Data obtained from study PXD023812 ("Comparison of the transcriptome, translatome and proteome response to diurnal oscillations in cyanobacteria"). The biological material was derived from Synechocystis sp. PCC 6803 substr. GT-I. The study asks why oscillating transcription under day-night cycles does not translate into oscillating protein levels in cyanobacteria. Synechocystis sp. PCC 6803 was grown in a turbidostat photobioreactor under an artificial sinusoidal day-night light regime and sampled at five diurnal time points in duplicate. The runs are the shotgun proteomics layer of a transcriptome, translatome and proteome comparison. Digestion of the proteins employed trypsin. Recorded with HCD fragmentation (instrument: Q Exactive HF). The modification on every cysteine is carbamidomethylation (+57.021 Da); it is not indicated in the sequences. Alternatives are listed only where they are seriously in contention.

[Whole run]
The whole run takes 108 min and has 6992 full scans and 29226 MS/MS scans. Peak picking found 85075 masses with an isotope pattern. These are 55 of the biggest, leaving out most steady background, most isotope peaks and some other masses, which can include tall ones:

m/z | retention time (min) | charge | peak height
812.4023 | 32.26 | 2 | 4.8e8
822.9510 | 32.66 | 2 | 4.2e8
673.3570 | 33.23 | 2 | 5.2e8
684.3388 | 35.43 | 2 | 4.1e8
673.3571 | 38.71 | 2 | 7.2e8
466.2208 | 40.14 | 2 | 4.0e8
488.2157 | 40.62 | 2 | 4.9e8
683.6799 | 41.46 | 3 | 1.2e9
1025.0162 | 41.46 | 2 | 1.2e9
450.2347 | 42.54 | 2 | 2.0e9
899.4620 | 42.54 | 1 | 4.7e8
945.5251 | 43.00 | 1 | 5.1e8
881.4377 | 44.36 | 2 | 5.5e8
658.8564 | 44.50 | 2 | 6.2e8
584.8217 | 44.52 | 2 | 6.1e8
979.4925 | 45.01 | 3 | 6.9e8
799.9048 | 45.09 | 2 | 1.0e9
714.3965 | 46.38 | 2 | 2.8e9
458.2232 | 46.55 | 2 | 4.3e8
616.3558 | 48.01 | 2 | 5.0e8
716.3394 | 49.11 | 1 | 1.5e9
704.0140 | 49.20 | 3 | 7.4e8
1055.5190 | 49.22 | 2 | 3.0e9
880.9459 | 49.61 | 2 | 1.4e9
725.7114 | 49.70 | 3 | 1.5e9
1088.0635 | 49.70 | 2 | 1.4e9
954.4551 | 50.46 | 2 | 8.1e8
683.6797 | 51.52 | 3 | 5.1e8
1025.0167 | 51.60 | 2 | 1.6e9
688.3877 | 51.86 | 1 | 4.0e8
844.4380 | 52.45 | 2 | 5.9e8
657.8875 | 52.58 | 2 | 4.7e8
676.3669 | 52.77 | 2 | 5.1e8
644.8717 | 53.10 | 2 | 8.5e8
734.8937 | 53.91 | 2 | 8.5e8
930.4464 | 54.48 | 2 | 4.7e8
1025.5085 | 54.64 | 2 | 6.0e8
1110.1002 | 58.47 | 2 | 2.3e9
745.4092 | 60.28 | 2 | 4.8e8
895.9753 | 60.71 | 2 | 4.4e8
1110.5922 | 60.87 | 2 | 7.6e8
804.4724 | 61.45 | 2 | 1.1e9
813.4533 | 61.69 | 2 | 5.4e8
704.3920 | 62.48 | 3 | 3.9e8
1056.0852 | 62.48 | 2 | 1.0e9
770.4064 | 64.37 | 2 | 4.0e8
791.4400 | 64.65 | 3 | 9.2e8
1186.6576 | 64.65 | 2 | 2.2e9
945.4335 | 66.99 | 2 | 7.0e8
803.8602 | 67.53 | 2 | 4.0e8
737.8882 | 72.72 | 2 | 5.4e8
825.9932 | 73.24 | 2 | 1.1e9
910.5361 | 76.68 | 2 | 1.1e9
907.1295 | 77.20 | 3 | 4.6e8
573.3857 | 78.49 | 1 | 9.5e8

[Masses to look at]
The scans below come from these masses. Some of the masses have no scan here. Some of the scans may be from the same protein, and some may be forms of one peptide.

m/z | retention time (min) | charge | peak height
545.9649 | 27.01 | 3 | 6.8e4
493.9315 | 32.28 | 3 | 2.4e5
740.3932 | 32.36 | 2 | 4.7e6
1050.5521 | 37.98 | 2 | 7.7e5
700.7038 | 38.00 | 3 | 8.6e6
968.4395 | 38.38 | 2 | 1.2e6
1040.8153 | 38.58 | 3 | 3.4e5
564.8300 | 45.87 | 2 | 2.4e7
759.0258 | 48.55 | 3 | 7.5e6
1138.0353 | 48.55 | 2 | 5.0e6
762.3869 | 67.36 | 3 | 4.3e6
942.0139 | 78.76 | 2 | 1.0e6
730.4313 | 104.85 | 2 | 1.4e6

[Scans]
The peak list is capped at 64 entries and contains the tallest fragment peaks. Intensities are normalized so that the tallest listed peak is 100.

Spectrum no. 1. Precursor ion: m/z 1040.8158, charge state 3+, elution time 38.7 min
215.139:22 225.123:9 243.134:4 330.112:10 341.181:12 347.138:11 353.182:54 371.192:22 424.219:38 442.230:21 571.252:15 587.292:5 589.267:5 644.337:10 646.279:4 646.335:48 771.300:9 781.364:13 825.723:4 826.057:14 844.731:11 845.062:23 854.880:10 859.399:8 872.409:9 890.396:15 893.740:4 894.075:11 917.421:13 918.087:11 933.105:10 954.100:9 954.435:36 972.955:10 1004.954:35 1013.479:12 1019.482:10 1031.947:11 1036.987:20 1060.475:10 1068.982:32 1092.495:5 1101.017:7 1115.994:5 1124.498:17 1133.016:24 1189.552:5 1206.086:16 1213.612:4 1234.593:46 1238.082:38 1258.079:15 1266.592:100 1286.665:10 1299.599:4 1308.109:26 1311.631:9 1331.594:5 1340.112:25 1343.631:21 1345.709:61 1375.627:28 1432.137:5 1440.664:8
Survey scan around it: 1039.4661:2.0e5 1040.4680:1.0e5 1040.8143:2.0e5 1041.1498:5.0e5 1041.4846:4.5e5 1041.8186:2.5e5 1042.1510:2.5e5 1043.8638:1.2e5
Potential peptides:
1. EIQAM(ox)GPLQQTQAM(ox)CDLANRADTPLCR, probability 0.99
From: Orange carotenoid-binding protein (slr1963, P74102)
Annotated peaks:
215.139 22 a2
225.123 9 b2-H2O
243.134 4 b2
330.112 10 unassigned
341.181 12 unassigned
347.138 11 int(QAM(ox))
353.182 54 b3-H2O
371.192 22 b3
424.219 38 b4-H2O
442.230 21 b4
571.252 15 b5-H2O
587.292 5 y10(2+)
589.267 5 b5
644.337 10 unassigned
646.279 4 b6
646.335 48 y5
771.300 9 unassigned
781.364 13 y13(2+)
825.723 4 unassigned
826.057 14 unassigned
844.731 11 unassigned
845.062 23 unassigned
854.880 10 y14(2+)
859.399 8 unassigned
872.409 9 unassigned
890.396 15 y15(2+)
893.740 4 unassigned
894.075 11 unassigned
917.421 13 y24(3+)
918.087 11 unassigned
933.105 10 unassigned
954.100 9 unassigned
954.435 36 y16(2+)
972.955 10 y17-CH4SO(2+)
1004.954 35 y17(2+)
1013.479 12 unassigned
1019.482 10 p-CH4SO(3+)
1031.947 11 unassigned
1036.987 20 y18-CH4SO(2+)
1060.475 10 y18-NH3(2+)
1068.982 32 y18(2+)
1092.495 5 unassigned
1101.017 7 y19-CH4SO(2+)
1115.994 5 unassigned
1124.498 17 y19-NH3(2+)
1133.016 24 y19(2+)
1189.552 5 y20(2+)
1206.086 16 y21-CH4SO(2+)
1213.612 4 unassigned
1234.593 46 y22-CH4SO(2+)
1238.082 38 y21(2+)
1258.079 15 y22-NH3(2+)
1266.592 100 y22(2+)
1286.665 10 y11
1299.599 4 unassigned
1308.109 26 y23-CH4SO(2+)
1311.631 9 unassigned
1331.594 5 y23-NH3(2+)
1340.112 25 y23(2+)
1343.631 21 y24-CH4SO(2+)
1345.709 61 unassigned
1375.627 28 y24(2+)
1432.137 5 unassigned
1440.664 8 unassigned

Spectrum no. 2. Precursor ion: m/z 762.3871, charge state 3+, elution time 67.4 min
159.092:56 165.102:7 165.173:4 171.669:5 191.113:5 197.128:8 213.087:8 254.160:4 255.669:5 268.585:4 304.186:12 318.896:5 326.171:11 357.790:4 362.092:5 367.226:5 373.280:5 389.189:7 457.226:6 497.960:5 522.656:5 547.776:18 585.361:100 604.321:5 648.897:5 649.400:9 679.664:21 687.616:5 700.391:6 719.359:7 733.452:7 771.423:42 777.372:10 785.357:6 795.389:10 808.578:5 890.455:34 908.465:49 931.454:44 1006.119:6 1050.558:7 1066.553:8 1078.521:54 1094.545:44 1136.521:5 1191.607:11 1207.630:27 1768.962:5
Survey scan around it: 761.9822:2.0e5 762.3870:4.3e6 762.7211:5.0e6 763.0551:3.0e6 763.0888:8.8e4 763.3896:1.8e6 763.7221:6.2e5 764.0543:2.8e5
Potential peptides:
1. (+26)-LGTICHSLWLFCADPDLLK, probability 0.75
From: Slr1854 protein (slr1854, P73605), if the peptide is right
Annotated peaks:
159.092 56 immonium W
165.102 7 unassigned
165.173 4 unassigned
171.669 5 unassigned
191.113 5 unassigned
197.128 8 b2
213.087 8 int(DP)
254.160 4 unassigned
255.669 5 unassigned
268.585 4 unassigned
304.186 12 unassigned
318.896 5 unassigned
326.171 11 int(PDL)
357.790 4 unassigned
362.092 5 unassigned
367.226 5 unassigned
373.280 5 y3
389.189 7 b7-H2O(2+)
457.226 6 y8-H2O(2+)
497.960 5 unassigned
522.656 5 unassigned
547.776 18 b9(2+)
585.361 100 y5
604.321 5 b10(2+)
648.897 5 unassigned
649.400 9 unassigned
679.664 21 unassigned
687.616 5 unassigned
700.391 6 y6
719.359 7 unassigned
733.452 7 unassigned
771.423 42 y7
777.372 10 b7-H2O
785.357 6 unassigned
795.389 10 b7
808.578 5 unassigned
890.455 34 b8-H2O
908.465 49 b8
931.454 44 y8
1006.119 6 unassigned
1050.558 7 unassigned
1066.553 8 a9
1078.521 54 y9
1094.545 44 b9
1136.521 5 unassigned
1191.607 11 y10
1207.630 27 b10
1768.962 5 unassigned

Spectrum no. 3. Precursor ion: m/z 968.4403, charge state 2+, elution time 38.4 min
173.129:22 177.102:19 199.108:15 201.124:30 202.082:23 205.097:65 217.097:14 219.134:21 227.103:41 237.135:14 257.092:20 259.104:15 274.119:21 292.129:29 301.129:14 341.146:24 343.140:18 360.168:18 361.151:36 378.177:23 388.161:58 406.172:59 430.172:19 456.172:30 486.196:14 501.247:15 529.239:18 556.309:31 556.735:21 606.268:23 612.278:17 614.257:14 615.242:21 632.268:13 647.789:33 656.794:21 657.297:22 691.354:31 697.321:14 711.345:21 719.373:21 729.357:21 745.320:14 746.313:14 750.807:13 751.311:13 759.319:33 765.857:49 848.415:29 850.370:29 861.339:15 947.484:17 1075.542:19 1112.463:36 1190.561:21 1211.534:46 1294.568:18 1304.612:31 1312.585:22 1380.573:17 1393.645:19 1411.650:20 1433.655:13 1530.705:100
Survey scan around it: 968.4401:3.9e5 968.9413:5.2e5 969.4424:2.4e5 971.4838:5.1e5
Potential peptides:
1. FGSNPENDQVEYHVTVT, probability 0.99
From: Slr1854 protein (slr1854, P73605)
Annotated peaks:
173.129 22 unassigned
177.102 19 a2
199.108 15 int(PE-CO)
201.124 30 y2-H2O
202.082 23 int(SN)
205.097 65 b2
217.097 14 unassigned
219.134 21 y2
227.103 41 int(PE)
237.135 14 int(HV)
257.092 20 unassigned
259.104 15 int(GSN)
274.119 21 b3-H2O
292.129 29 b3
301.129 14 int(YH)
341.146 24 int(NPE)
343.140 18 unassigned
360.168 18 unassigned
361.151 36 unassigned
378.177 23 a4
388.161 58 b4-H2O
406.172 59 b4
430.172 19 int(EYH)
456.172 30 int(PEND)
486.196 14 b5-NH3
501.247 15 int(YHVT)
529.239 18 int(VEYH)
556.309 31 y5
556.735 21 unassigned
606.268 23 unassigned
612.278 17 unassigned
614.257 14 b6-H2O
615.242 21 b6-NH3
632.268 13 b6
647.789 33 unassigned
656.794 21 unassigned
657.297 22 unassigned
691.354 31 unassigned
697.321 14 unassigned
711.345 21 unassigned
719.373 21 y6
729.357 21 unassigned
745.320 14 unassigned
746.313 14 b7
750.807 13 b13-NH3(2+)
751.311 13 b13-NH3(2+) 13C
759.319 33 b13(2+)
765.857 49 y13(2+)
848.415 29 y7
850.370 29 b15-H2O(2+)
861.339 15 b8
947.484 17 y8
1075.542 19 y9
1112.463 36 unassigned
1190.561 21 y10
1211.534 46 unassigned
1294.568 18 unassigned
1304.612 31 y11
1312.585 22 unassigned
1380.573 17 b12
1393.645 19 unassigned
1411.650 20 unassigned
1433.655 13 y12
1530.705 100 y13

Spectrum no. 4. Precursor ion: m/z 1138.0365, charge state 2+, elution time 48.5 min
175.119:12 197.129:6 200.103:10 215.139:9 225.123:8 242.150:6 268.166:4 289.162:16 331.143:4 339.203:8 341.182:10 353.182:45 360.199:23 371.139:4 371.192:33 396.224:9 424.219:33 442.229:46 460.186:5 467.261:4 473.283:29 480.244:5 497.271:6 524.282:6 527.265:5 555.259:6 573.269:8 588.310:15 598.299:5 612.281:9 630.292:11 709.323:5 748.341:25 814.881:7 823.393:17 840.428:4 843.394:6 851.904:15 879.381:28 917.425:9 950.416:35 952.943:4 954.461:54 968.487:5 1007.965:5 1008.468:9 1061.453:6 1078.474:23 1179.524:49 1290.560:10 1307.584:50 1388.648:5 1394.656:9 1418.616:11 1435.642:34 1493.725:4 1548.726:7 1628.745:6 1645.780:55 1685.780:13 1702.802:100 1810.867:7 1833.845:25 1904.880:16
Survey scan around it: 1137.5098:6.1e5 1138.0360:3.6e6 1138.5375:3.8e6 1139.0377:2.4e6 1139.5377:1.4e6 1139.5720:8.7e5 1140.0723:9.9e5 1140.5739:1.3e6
Against scan 1, this peptide measures about 845.37 Da lighter. The peaks in common include that scan's b3 and b4. Moved by the same mass, divided by the ion's charge: that scan's y23(2+) to 917.425 (y16(2+) here), y24(2+) to 952.943 (y17(2+) here).
Potential peptides:
1. EIQAMGPLQQTQAMCDLANR, probability 0.99
From: Orange carotenoid-binding protein (slr1963, P74102)
Annotated peaks:
175.119 12 y1
197.129 6 unassigned
200.103 10 int(QA)
215.139 9 a2
225.123 8 b2-H2O
242.150 6 int(IQ)
268.166 4 int(GPL)
289.162 16 y2
331.143 4 int(QAM)
339.203 8 int(PLQ)
341.182 10 unassigned
353.182 45 b3-H2O
360.199 23 y3
371.139 4 unassigned
371.192 33 b3
396.224 9 int(GPLQ)
424.219 33 b4-H2O
442.229 46 b4
460.186 5 int(CDLA)
467.261 4 int(PLQQ)
473.283 29 y4
480.244 5 unassigned
497.271 6 unassigned
524.282 6 unassigned
527.265 5 unassigned
555.259 6 b5-H2O
573.269 8 b5
588.310 15 y5
598.299 5 unassigned
612.281 9 b6-H2O
630.292 11 b6
709.323 5 unassigned
748.341 25 y6
814.881 7 y14-NH3(2+)
823.393 17 y14(2+)
840.428 4 b8
843.394 6 y15-NH3(2+)
851.904 15 y15(2+)
879.381 28 y7
917.425 9 y16(2+)
950.416 35 y8
952.943 4 y17(2+)
954.461 54 unassigned
968.487 5 b9
1007.965 5 y18-H2O(2+)
1008.468 9 y18-NH3(2+)
1061.453 6 y9-NH3
1078.474 23 y9
1179.524 49 y10
1290.560 10 y11-NH3
1307.584 50 y11
1388.648 5 unassigned
1394.656 9 unassigned
1418.616 11 y12-NH3
1435.642 34 y12
1493.725 4 unassigned
1548.726 7 y13
1628.745 6 y14-NH3
1645.780 55 y14
1685.780 13 y15-NH3
1702.802 100 y15
1810.867 7 unassigned
1833.845 25 y16
1904.880 16 y17

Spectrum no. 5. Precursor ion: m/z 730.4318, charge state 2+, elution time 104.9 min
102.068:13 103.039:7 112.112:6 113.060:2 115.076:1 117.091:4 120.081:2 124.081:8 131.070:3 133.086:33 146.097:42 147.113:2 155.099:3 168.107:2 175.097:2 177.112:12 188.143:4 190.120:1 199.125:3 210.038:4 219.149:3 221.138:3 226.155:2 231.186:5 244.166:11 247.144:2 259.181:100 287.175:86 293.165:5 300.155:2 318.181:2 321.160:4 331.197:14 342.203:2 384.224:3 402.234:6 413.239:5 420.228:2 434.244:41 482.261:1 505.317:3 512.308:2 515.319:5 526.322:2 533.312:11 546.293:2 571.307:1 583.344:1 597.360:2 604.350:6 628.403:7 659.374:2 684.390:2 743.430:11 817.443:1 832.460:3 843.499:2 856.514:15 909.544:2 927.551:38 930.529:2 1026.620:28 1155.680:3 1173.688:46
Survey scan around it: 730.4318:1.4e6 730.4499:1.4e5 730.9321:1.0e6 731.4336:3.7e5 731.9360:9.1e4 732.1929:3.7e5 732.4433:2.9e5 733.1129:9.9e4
Potential peptides:
1. (+26)-IFFVAIDLLASPK, probability 0.80
From: Orange carotenoid-binding protein (slr1963, P74102), if the peptide is right
Annotated peaks:
102.068 13 unassigned
103.039 7 unassigned
112.112 6 a1
113.060 2 unassigned
115.076 1 unassigned
117.091 4 unassigned
120.081 2 immonium F
124.081 8 unassigned
131.070 3 unassigned
133.086 33 unassigned
146.097 42 unassigned
147.113 2 y1
155.099 3 unassigned
168.107 2 unassigned
175.097 2 unassigned
177.112 12 unassigned
188.143 4 unassigned
190.120 1 unassigned
199.125 3 unassigned
210.038 4 unassigned
219.149 3 int(FV-CO)
221.138 3 unassigned
226.155 2 y2-H2O
231.186 5 unassigned
244.166 11 y2
247.144 2 int(FV)
259.181 100 a2
287.175 86 b2
293.165 5 unassigned
300.155 2 int(AID)
318.181 2 int(FVA)
321.160 4 unassigned
331.197 14 y3
342.203 2 int(IDL)
384.224 3 y4-H2O
402.234 6 y4
413.239 5 int(AIDL)
420.228 2 unassigned
434.244 41 b3
482.261 1 unassigned
505.317 3 a4
512.308 2 unassigned
515.319 5 y5
526.322 2 unassigned
533.312 11 b4
546.293 2 unassigned
571.307 1 unassigned
583.344 1 unassigned
597.360 2 unassigned
604.350 6 b5
628.403 7 y6
659.374 2 unassigned
684.390 2 unassigned
743.430 11 y7
817.443 1 unassigned
832.460 3 b7
843.499 2 unassigned
856.514 15 y8
909.544 2 y9-H2O
927.551 38 y9
930.529 2 unassigned
1026.620 28 y10
1155.680 3 y11-H2O
1173.688 46 y11

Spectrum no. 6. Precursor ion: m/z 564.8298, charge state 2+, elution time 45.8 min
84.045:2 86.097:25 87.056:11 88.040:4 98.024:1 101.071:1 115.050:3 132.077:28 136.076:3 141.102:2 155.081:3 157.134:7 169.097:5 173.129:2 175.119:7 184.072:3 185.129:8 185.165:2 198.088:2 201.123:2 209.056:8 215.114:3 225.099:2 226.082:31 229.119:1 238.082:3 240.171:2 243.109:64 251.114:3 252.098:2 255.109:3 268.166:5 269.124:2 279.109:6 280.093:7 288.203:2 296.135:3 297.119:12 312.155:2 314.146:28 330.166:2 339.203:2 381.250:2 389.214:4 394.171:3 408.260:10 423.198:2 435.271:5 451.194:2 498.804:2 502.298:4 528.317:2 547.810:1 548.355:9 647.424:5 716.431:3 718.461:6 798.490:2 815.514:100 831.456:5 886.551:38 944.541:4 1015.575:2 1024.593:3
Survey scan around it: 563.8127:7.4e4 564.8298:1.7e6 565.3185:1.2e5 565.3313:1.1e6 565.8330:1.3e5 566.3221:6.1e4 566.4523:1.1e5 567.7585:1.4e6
Potential peptides:
1. NQAPAVIFLR, probability 0.99
From: Slr1854 protein (slr1854, P73605)
Annotated peaks:
84.045 2 immonium Q-NH3
86.097 25 immonium L/I
87.056 11 a1
88.040 4 unassigned
98.024 1 unassigned
101.071 1 immonium Q
115.050 3 unassigned
132.077 28 unassigned
136.076 3 unassigned
141.102 2 int(AP-CO)
155.081 3 unassigned
157.134 7 unassigned
169.097 5 int(AP)
173.129 2 unassigned
175.119 7 y1
184.072 3 unassigned
185.129 8 unassigned
185.165 2 unassigned
198.088 2 unassigned
201.123 2 unassigned
209.056 8 unassigned
215.114 3 a2
225.099 2 b2-H2O
226.082 31 b2-NH3
229.119 1 unassigned
238.082 3 unassigned
240.171 2 unassigned
243.109 64 b2
251.114 3 unassigned
252.098 2 unassigned
255.109 3 unassigned
268.166 5 int(PAV)
269.124 2 unassigned
279.109 6 unassigned
280.093 7 unassigned
288.203 2 y2
296.135 3 b3-H2O
297.119 12 b3-NH3
312.155 2 unassigned
314.146 28 b3
330.166 2 unassigned
339.203 2 int(APAV)
381.250 2 int(PAVI)
389.214 4 unassigned
394.171 3 b4-NH3
408.260 10 y7(2+)
423.198 2 unassigned
435.271 5 y3
451.194 2 unassigned
498.804 2 unassigned
502.298 4 unassigned
528.317 2 int(PAVIF)
547.810 1 unassigned
548.355 9 y4
647.424 5 y5
716.431 3 unassigned
718.461 6 y6
798.490 2 y7-NH3
815.514 100 y7
831.456 5 unassigned
886.551 38 y8
944.541 4 unassigned
1015.575 2 unassigned
1024.593 3 unassigned

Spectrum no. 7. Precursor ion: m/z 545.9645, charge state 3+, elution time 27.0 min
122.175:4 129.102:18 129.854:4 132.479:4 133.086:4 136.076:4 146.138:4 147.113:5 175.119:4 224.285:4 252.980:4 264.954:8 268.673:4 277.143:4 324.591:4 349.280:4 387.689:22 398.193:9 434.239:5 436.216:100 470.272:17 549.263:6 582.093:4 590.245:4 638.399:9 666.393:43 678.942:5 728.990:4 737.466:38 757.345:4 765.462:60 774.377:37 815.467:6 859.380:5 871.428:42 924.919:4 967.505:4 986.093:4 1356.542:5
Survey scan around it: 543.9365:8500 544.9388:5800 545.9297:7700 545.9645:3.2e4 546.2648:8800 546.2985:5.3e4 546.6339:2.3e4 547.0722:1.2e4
Potential peptides:
1. RIAEPVVPPQDTASR, probability 0.99
From: Orange carotenoid-binding protein (slr1963, P74102)
Annotated peaks:
122.175 4 unassigned
129.102 18 unassigned
129.854 4 unassigned
132.479 4 unassigned
133.086 4 unassigned
136.076 4 unassigned
146.138 4 unassigned
147.113 5 unassigned
175.119 4 y1
224.285 4 unassigned
252.980 4 unassigned
264.954 8 unassigned
268.673 4 unassigned
277.143 4 unassigned
324.591 4 unassigned
349.280 4 unassigned
387.689 22 y7(2+)
398.193 9 unassigned
434.239 5 y4
436.216 100 y8(2+)
470.272 17 b4
549.263 6 y5
582.093 4 unassigned
590.245 4 unassigned
638.399 9 a6
666.393 43 b6
678.942 5 unassigned
728.990 4 unassigned
737.466 38 a7
757.345 4 y7-NH3
765.462 60 b7
774.377 37 y7
815.467 6 unassigned
859.380 5 unassigned
871.428 42 y8
924.919 4 unassigned
967.505 4 unassigned
986.093 4 unassigned
1356.542 5 unassigned

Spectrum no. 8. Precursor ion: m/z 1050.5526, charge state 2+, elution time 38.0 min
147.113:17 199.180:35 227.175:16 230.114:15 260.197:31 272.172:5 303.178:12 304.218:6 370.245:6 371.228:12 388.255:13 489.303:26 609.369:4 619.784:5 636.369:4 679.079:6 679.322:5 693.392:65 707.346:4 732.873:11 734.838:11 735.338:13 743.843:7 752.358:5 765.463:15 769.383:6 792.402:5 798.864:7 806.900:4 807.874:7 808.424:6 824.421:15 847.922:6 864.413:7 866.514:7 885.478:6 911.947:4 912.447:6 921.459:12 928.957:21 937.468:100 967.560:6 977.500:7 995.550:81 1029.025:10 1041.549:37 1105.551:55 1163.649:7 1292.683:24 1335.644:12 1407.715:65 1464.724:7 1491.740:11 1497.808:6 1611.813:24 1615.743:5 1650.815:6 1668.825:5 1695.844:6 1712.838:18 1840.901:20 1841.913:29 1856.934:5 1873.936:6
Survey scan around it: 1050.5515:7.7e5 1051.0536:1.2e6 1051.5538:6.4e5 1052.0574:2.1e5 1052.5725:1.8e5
Potential peptides:
1. LIPERGVTEPAEDGFTQIK, probability 0.99
From: Orange carotenoid-binding protein (slr1963, P74102)
Annotated peaks:
147.113 17 y1
199.180 35 a2
227.175 16 b2
230.114 15 int(TQ)
260.197 31 y2
272.172 5 unassigned
303.178 12 unassigned
304.218 6 unassigned
370.245 6 y3-H2O
371.228 12 y3-NH3
388.255 13 y3
489.303 26 y4
609.369 4 b5
619.784 5 unassigned
636.369 4 y5
679.079 6 unassigned
679.322 5 unassigned
693.392 65 y6
707.346 4 unassigned
732.873 11 b14(2+)
734.838 11 unassigned
735.338 13 unassigned
743.843 7 unassigned
752.358 5 unassigned
765.463 15 b7
769.383 6 unassigned
792.402 5 unassigned
798.864 7 unassigned
806.900 4 unassigned
807.874 7 unassigned
808.424 6 y7
824.421 15 y15(2+)
847.922 6 b16-H2O(2+)
864.413 7 unassigned
866.514 7 b8
885.478 6 unassigned
911.947 4 b17-H2O(2+)
912.447 6 b17-NH3(2+)
921.459 12 unassigned
928.957 21 y17-NH3(2+)
937.468 100 y8
967.560 6 a9
977.500 7 b18(2+)
995.550 81 b9
1029.025 10 unassigned
1041.549 37 p-H2O(2+)
1105.551 55 y10
1163.649 7 b11
1292.683 24 b12
1335.644 12 y12
1407.715 65 b13
1464.724 7 b14
1491.740 11 y14
1497.808 6 unassigned
1611.813 24 b15
1615.743 5 unassigned
1650.815 6 unassigned
1668.825 5 unassigned
1695.844 6 b16-NH3
1712.838 18 b16
1840.901 20 b17
1841.913 29 b17 13C
1856.934 5 unassigned
1873.936 6 y17

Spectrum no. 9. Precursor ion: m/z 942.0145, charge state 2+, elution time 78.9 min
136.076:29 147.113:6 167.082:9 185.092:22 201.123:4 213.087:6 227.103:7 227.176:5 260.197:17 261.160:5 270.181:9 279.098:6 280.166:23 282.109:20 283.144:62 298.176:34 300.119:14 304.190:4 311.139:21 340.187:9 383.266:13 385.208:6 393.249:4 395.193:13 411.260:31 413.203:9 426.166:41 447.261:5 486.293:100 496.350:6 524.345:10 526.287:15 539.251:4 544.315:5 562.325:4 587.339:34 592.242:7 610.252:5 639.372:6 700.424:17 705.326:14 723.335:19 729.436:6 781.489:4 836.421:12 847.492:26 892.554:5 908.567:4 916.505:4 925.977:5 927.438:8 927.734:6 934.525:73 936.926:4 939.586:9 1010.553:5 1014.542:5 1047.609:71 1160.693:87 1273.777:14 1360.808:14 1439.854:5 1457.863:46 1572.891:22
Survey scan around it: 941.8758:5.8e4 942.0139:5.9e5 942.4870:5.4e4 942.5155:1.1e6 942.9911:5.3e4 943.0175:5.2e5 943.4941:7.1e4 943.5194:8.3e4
Potential peptides:
1. FYDPSIIISFLTPELK, probability 0.99
From: Sll1563 protein (sll1563, P74273)
Annotated peaks:
136.076 29 immonium Y
147.113 6 y1
167.082 9 int(PS-H2O)
185.092 22 int(PS)
201.123 4 int(SI)
213.087 6 int(DP)
227.103 7 int(PE)
227.176 5 int(II)
260.197 17 y2
261.160 5 int(FL)
270.181 9 unassigned
279.098 6 int(YD)
280.166 23 int(PSI-H2O)
282.109 20 int(DPS-H2O)
283.144 62 a2
298.176 34 int(PSI)
300.119 14 int(DPS)
304.190 4 unassigned
311.139 21 b2
340.187 9 int(PEL)
383.266 13 unassigned
385.208 6 unassigned
393.249 4 unassigned
395.193 13 unassigned
411.260 31 int(PSII)
413.203 9 int(DPSI)
426.166 41 b3
447.261 5 unassigned
486.293 100 y4
496.350 6 unassigned
524.345 10 int(PSIII)
526.287 15 unassigned
539.251 4 unassigned
544.315 5 unassigned
562.325 4 unassigned
587.339 34 y5
592.242 7 b5-H2O
610.252 5 b5
639.372 6 unassigned
700.424 17 y6
705.326 14 b6-H2O
723.335 19 b6
729.436 6 y13(2+)
781.489 4 unassigned
836.421 12 b7
847.492 26 y7
892.554 5 unassigned
908.567 4 unassigned
916.505 4 unassigned
925.977 5 unassigned
927.438 8 unassigned
927.734 6 unassigned
934.525 73 y8
936.926 4 unassigned
939.586 9 unassigned
1010.553 5 unassigned
1014.542 5 unassigned
1047.609 71 y9
1160.693 87 y10
1273.777 14 y11
1360.808 14 y12
1439.854 5 y13-H2O
1457.863 46 y13
1572.891 22 y14

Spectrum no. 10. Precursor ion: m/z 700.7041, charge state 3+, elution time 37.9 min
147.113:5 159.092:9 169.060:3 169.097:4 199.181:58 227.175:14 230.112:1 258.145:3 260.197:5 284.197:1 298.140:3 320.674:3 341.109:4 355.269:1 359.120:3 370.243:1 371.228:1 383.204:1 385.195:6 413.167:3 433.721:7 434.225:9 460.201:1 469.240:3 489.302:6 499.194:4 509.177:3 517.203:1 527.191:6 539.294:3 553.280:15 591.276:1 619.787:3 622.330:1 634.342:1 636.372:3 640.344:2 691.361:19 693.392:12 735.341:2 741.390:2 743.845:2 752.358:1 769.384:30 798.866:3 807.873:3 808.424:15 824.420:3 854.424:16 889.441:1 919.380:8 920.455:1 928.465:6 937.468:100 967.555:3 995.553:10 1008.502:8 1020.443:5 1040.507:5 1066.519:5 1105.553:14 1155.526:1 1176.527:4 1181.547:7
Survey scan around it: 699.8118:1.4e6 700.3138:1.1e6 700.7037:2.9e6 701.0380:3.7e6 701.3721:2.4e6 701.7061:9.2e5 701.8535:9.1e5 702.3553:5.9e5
The same neutral mass as scan 8, at another charge and at about the same time. Shared peaks include that scan's y2, y4, y5, y6, y7, y8, y10 and y15(2+).
Potential peptides:
1. LIPERGVTEPAEDGFTQIK, probability 0.99
From: Orange carotenoid-binding protein (slr1963, P74102)
Annotated peaks:
147.113 5 y1
159.092 9 unassigned
169.060 3 unassigned
169.097 4 int(PA)
199.181 58 a2
227.175 14 b2
230.112 1 int(TQ)
258.145 3 int(GVT)
260.197 5 y2
284.197 1 unassigned
298.140 3 int(EPA)
320.674 3 unassigned
341.109 4 unassigned
355.269 1 unassigned
359.120 3 unassigned
370.243 1 y3-H2O
371.228 1 y3-NH3
383.204 1 int(PER)
385.195 6 unassigned
413.167 3 int(PAED)
433.721 7 unassigned
434.225 9 unassigned
460.201 1 unassigned
469.240 3 y8(2+)
489.302 6 y4
499.194 4 unassigned
509.177 3 unassigned
517.203 1 unassigned
527.191 6 unassigned
539.294 3 int(PERGV)
553.280 15 y10(2+)
591.276 1 unassigned
619.787 3 unassigned
622.330 1 unassigned
634.342 1 unassigned
636.372 3 y5
640.344 2 int(PERGVT)
691.361 19 unassigned
693.392 12 y6
735.341 2 unassigned
741.390 2 unassigned
743.845 2 unassigned
752.358 1 unassigned
769.384 30 unassigned
798.866 3 unassigned
807.873 3 unassigned
808.424 15 y7
824.420 3 y15(2+)
854.424 16 unassigned
889.441 1 unassigned
919.380 8 unassigned
920.455 1 unassigned
928.465 6 y17-H2O(2+)
937.468 100 y8
967.555 3 a9
995.553 10 b9
1008.502 8 y9
1020.443 5 unassigned
1040.507 5 unassigned
1066.519 5 unassigned
1105.553 14 y10
1155.526 1 unassigned
1176.527 4 unassigned
1181.547 7 unassigned

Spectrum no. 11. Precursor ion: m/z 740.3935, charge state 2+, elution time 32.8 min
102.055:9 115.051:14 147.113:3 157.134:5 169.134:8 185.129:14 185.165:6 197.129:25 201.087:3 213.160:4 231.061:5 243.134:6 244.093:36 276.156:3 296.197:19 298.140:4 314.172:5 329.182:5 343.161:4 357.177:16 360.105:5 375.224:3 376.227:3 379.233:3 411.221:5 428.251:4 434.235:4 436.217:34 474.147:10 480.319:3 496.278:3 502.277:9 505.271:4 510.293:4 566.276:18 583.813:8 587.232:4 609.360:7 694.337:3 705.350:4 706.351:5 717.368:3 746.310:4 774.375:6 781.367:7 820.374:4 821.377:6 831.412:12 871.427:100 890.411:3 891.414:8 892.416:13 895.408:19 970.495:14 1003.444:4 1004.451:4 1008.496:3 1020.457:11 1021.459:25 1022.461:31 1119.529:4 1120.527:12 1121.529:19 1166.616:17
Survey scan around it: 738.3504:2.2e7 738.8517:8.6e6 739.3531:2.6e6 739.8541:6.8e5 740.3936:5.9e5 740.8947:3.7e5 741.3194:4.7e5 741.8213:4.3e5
Against scan 7, the neutral mass is about 156.10 Da lighter. Shared peaks include scan 7's y4, y7, y8 and y8(2+). Moved by the same mass: that scan's b4 to 314.172 (b3 here), b6 to 510.293 (b5 here), b7 to 609.360 (b6 here).
Potential peptides:
1. IAEPVVPPQDTASR, probability 0.99
From: Orange carotenoid-binding protein (slr1963, P74102)
Annotated peaks:
102.055 9 immonium E
115.051 14 unassigned
147.113 3 unassigned
157.134 5 a2
169.134 8 unassigned
185.129 14 b2
185.165 6 unassigned
197.129 25 unassigned
201.087 3 unassigned
213.160 4 unassigned
231.061 5 unassigned
243.134 6 unassigned
244.093 36 unassigned
276.156 3 unassigned
296.197 19 int(PVV)
298.140 4 int(AEP)
314.172 5 b3
329.182 5 unassigned
343.161 4 unassigned
357.177 16 unassigned
360.105 5 unassigned
375.224 3 unassigned
376.227 3 unassigned
379.233 3 unassigned
411.221 5 b4
428.251 4 unassigned
434.235 4 y4
436.217 34 y8(2+)
474.147 10 unassigned
480.319 3 unassigned
496.278 3 unassigned
502.277 9 unassigned
505.271 4 unassigned
510.293 4 b5
566.276 18 unassigned
583.813 8 y11(2+)
587.232 4 unassigned
609.360 7 b6
694.337 3 unassigned
705.350 4 unassigned
706.351 5 unassigned
717.368 3 unassigned
746.310 4 unassigned
774.375 6 y7
781.367 7 unassigned
820.374 4 unassigned
821.377 6 unassigned
831.412 12 unassigned
871.427 100 y8
890.411 3 unassigned
891.414 8 unassigned
892.416 13 unassigned
895.408 19 unassigned
970.495 14 y9
1003.444 4 unassigned
1004.451 4 unassigned
1008.496 3 unassigned
1020.457 11 unassigned
1021.459 25 unassigned
1022.461 31 unassigned
1119.529 4 unassigned
1120.527 12 unassigned
1121.529 19 unassigned
1166.616 17 y11
Probably co-isolated: DDENINSQPFM(ox)R (2+, m/z 741.32): 231.061 b2, 360.105 b3, 474.147 b4, 566.276 y4, 587.232 b5, 694.337 y5, 781.367 y6, 895.408 y7, 1008.496 y8

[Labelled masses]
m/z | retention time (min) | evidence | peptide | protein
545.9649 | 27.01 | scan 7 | RIAEPVVPPQDTASR | slr1963
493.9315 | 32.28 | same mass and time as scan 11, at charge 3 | IAEPVVPPQDTASR | slr1963
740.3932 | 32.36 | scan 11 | IAEPVVPPQDTASR | slr1963
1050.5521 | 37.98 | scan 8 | LIPERGVTEPAEDGFTQIK | slr1963
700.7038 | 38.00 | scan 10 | LIPERGVTEPAEDGFTQIK | slr1963
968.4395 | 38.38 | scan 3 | FGSNPENDQVEYHVTVT | Slr1854 protein (P73605)
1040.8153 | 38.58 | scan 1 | EIQAM(ox)GPLQQTQAM(ox)CDLANRADTPLCR | slr1963
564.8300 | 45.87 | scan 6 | NQAPAVIFLR | Slr1854 protein (P73605)
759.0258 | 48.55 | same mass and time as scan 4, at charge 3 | EIQAMGPLQQTQAMCDLANR | slr1963
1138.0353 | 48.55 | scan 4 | EIQAMGPLQQTQAMCDLANR | slr1963
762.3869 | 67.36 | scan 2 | (+26)-LGTICHSLWLFCADPDLLK (uncertain) | Slr1854 protein (P73605), if the peptide is right
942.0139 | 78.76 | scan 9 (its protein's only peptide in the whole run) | FYDPSIIISFLTPELK | Sll1563 protein (P74273) (rests on one peptide)
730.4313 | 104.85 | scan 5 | (+26)-IFFVAIDLLASPK (uncertain) | slr1963, if the peptide is right

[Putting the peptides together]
- Scans 1, 4, 7, 8, 10 and 11: 5 peptides of Orange carotenoid-binding protein (slr1963, P74102). These scans cover residues 70-96, 171-185 and 250-268 of its 317 residues. Scan 5 may belong here too.
- Scans 3 and 6: 2 peptides of Slr1854 protein (slr1854, P73605). These scans cover residues 49-65 and 102-111 of its 198 residues. Scan 2 may belong here too.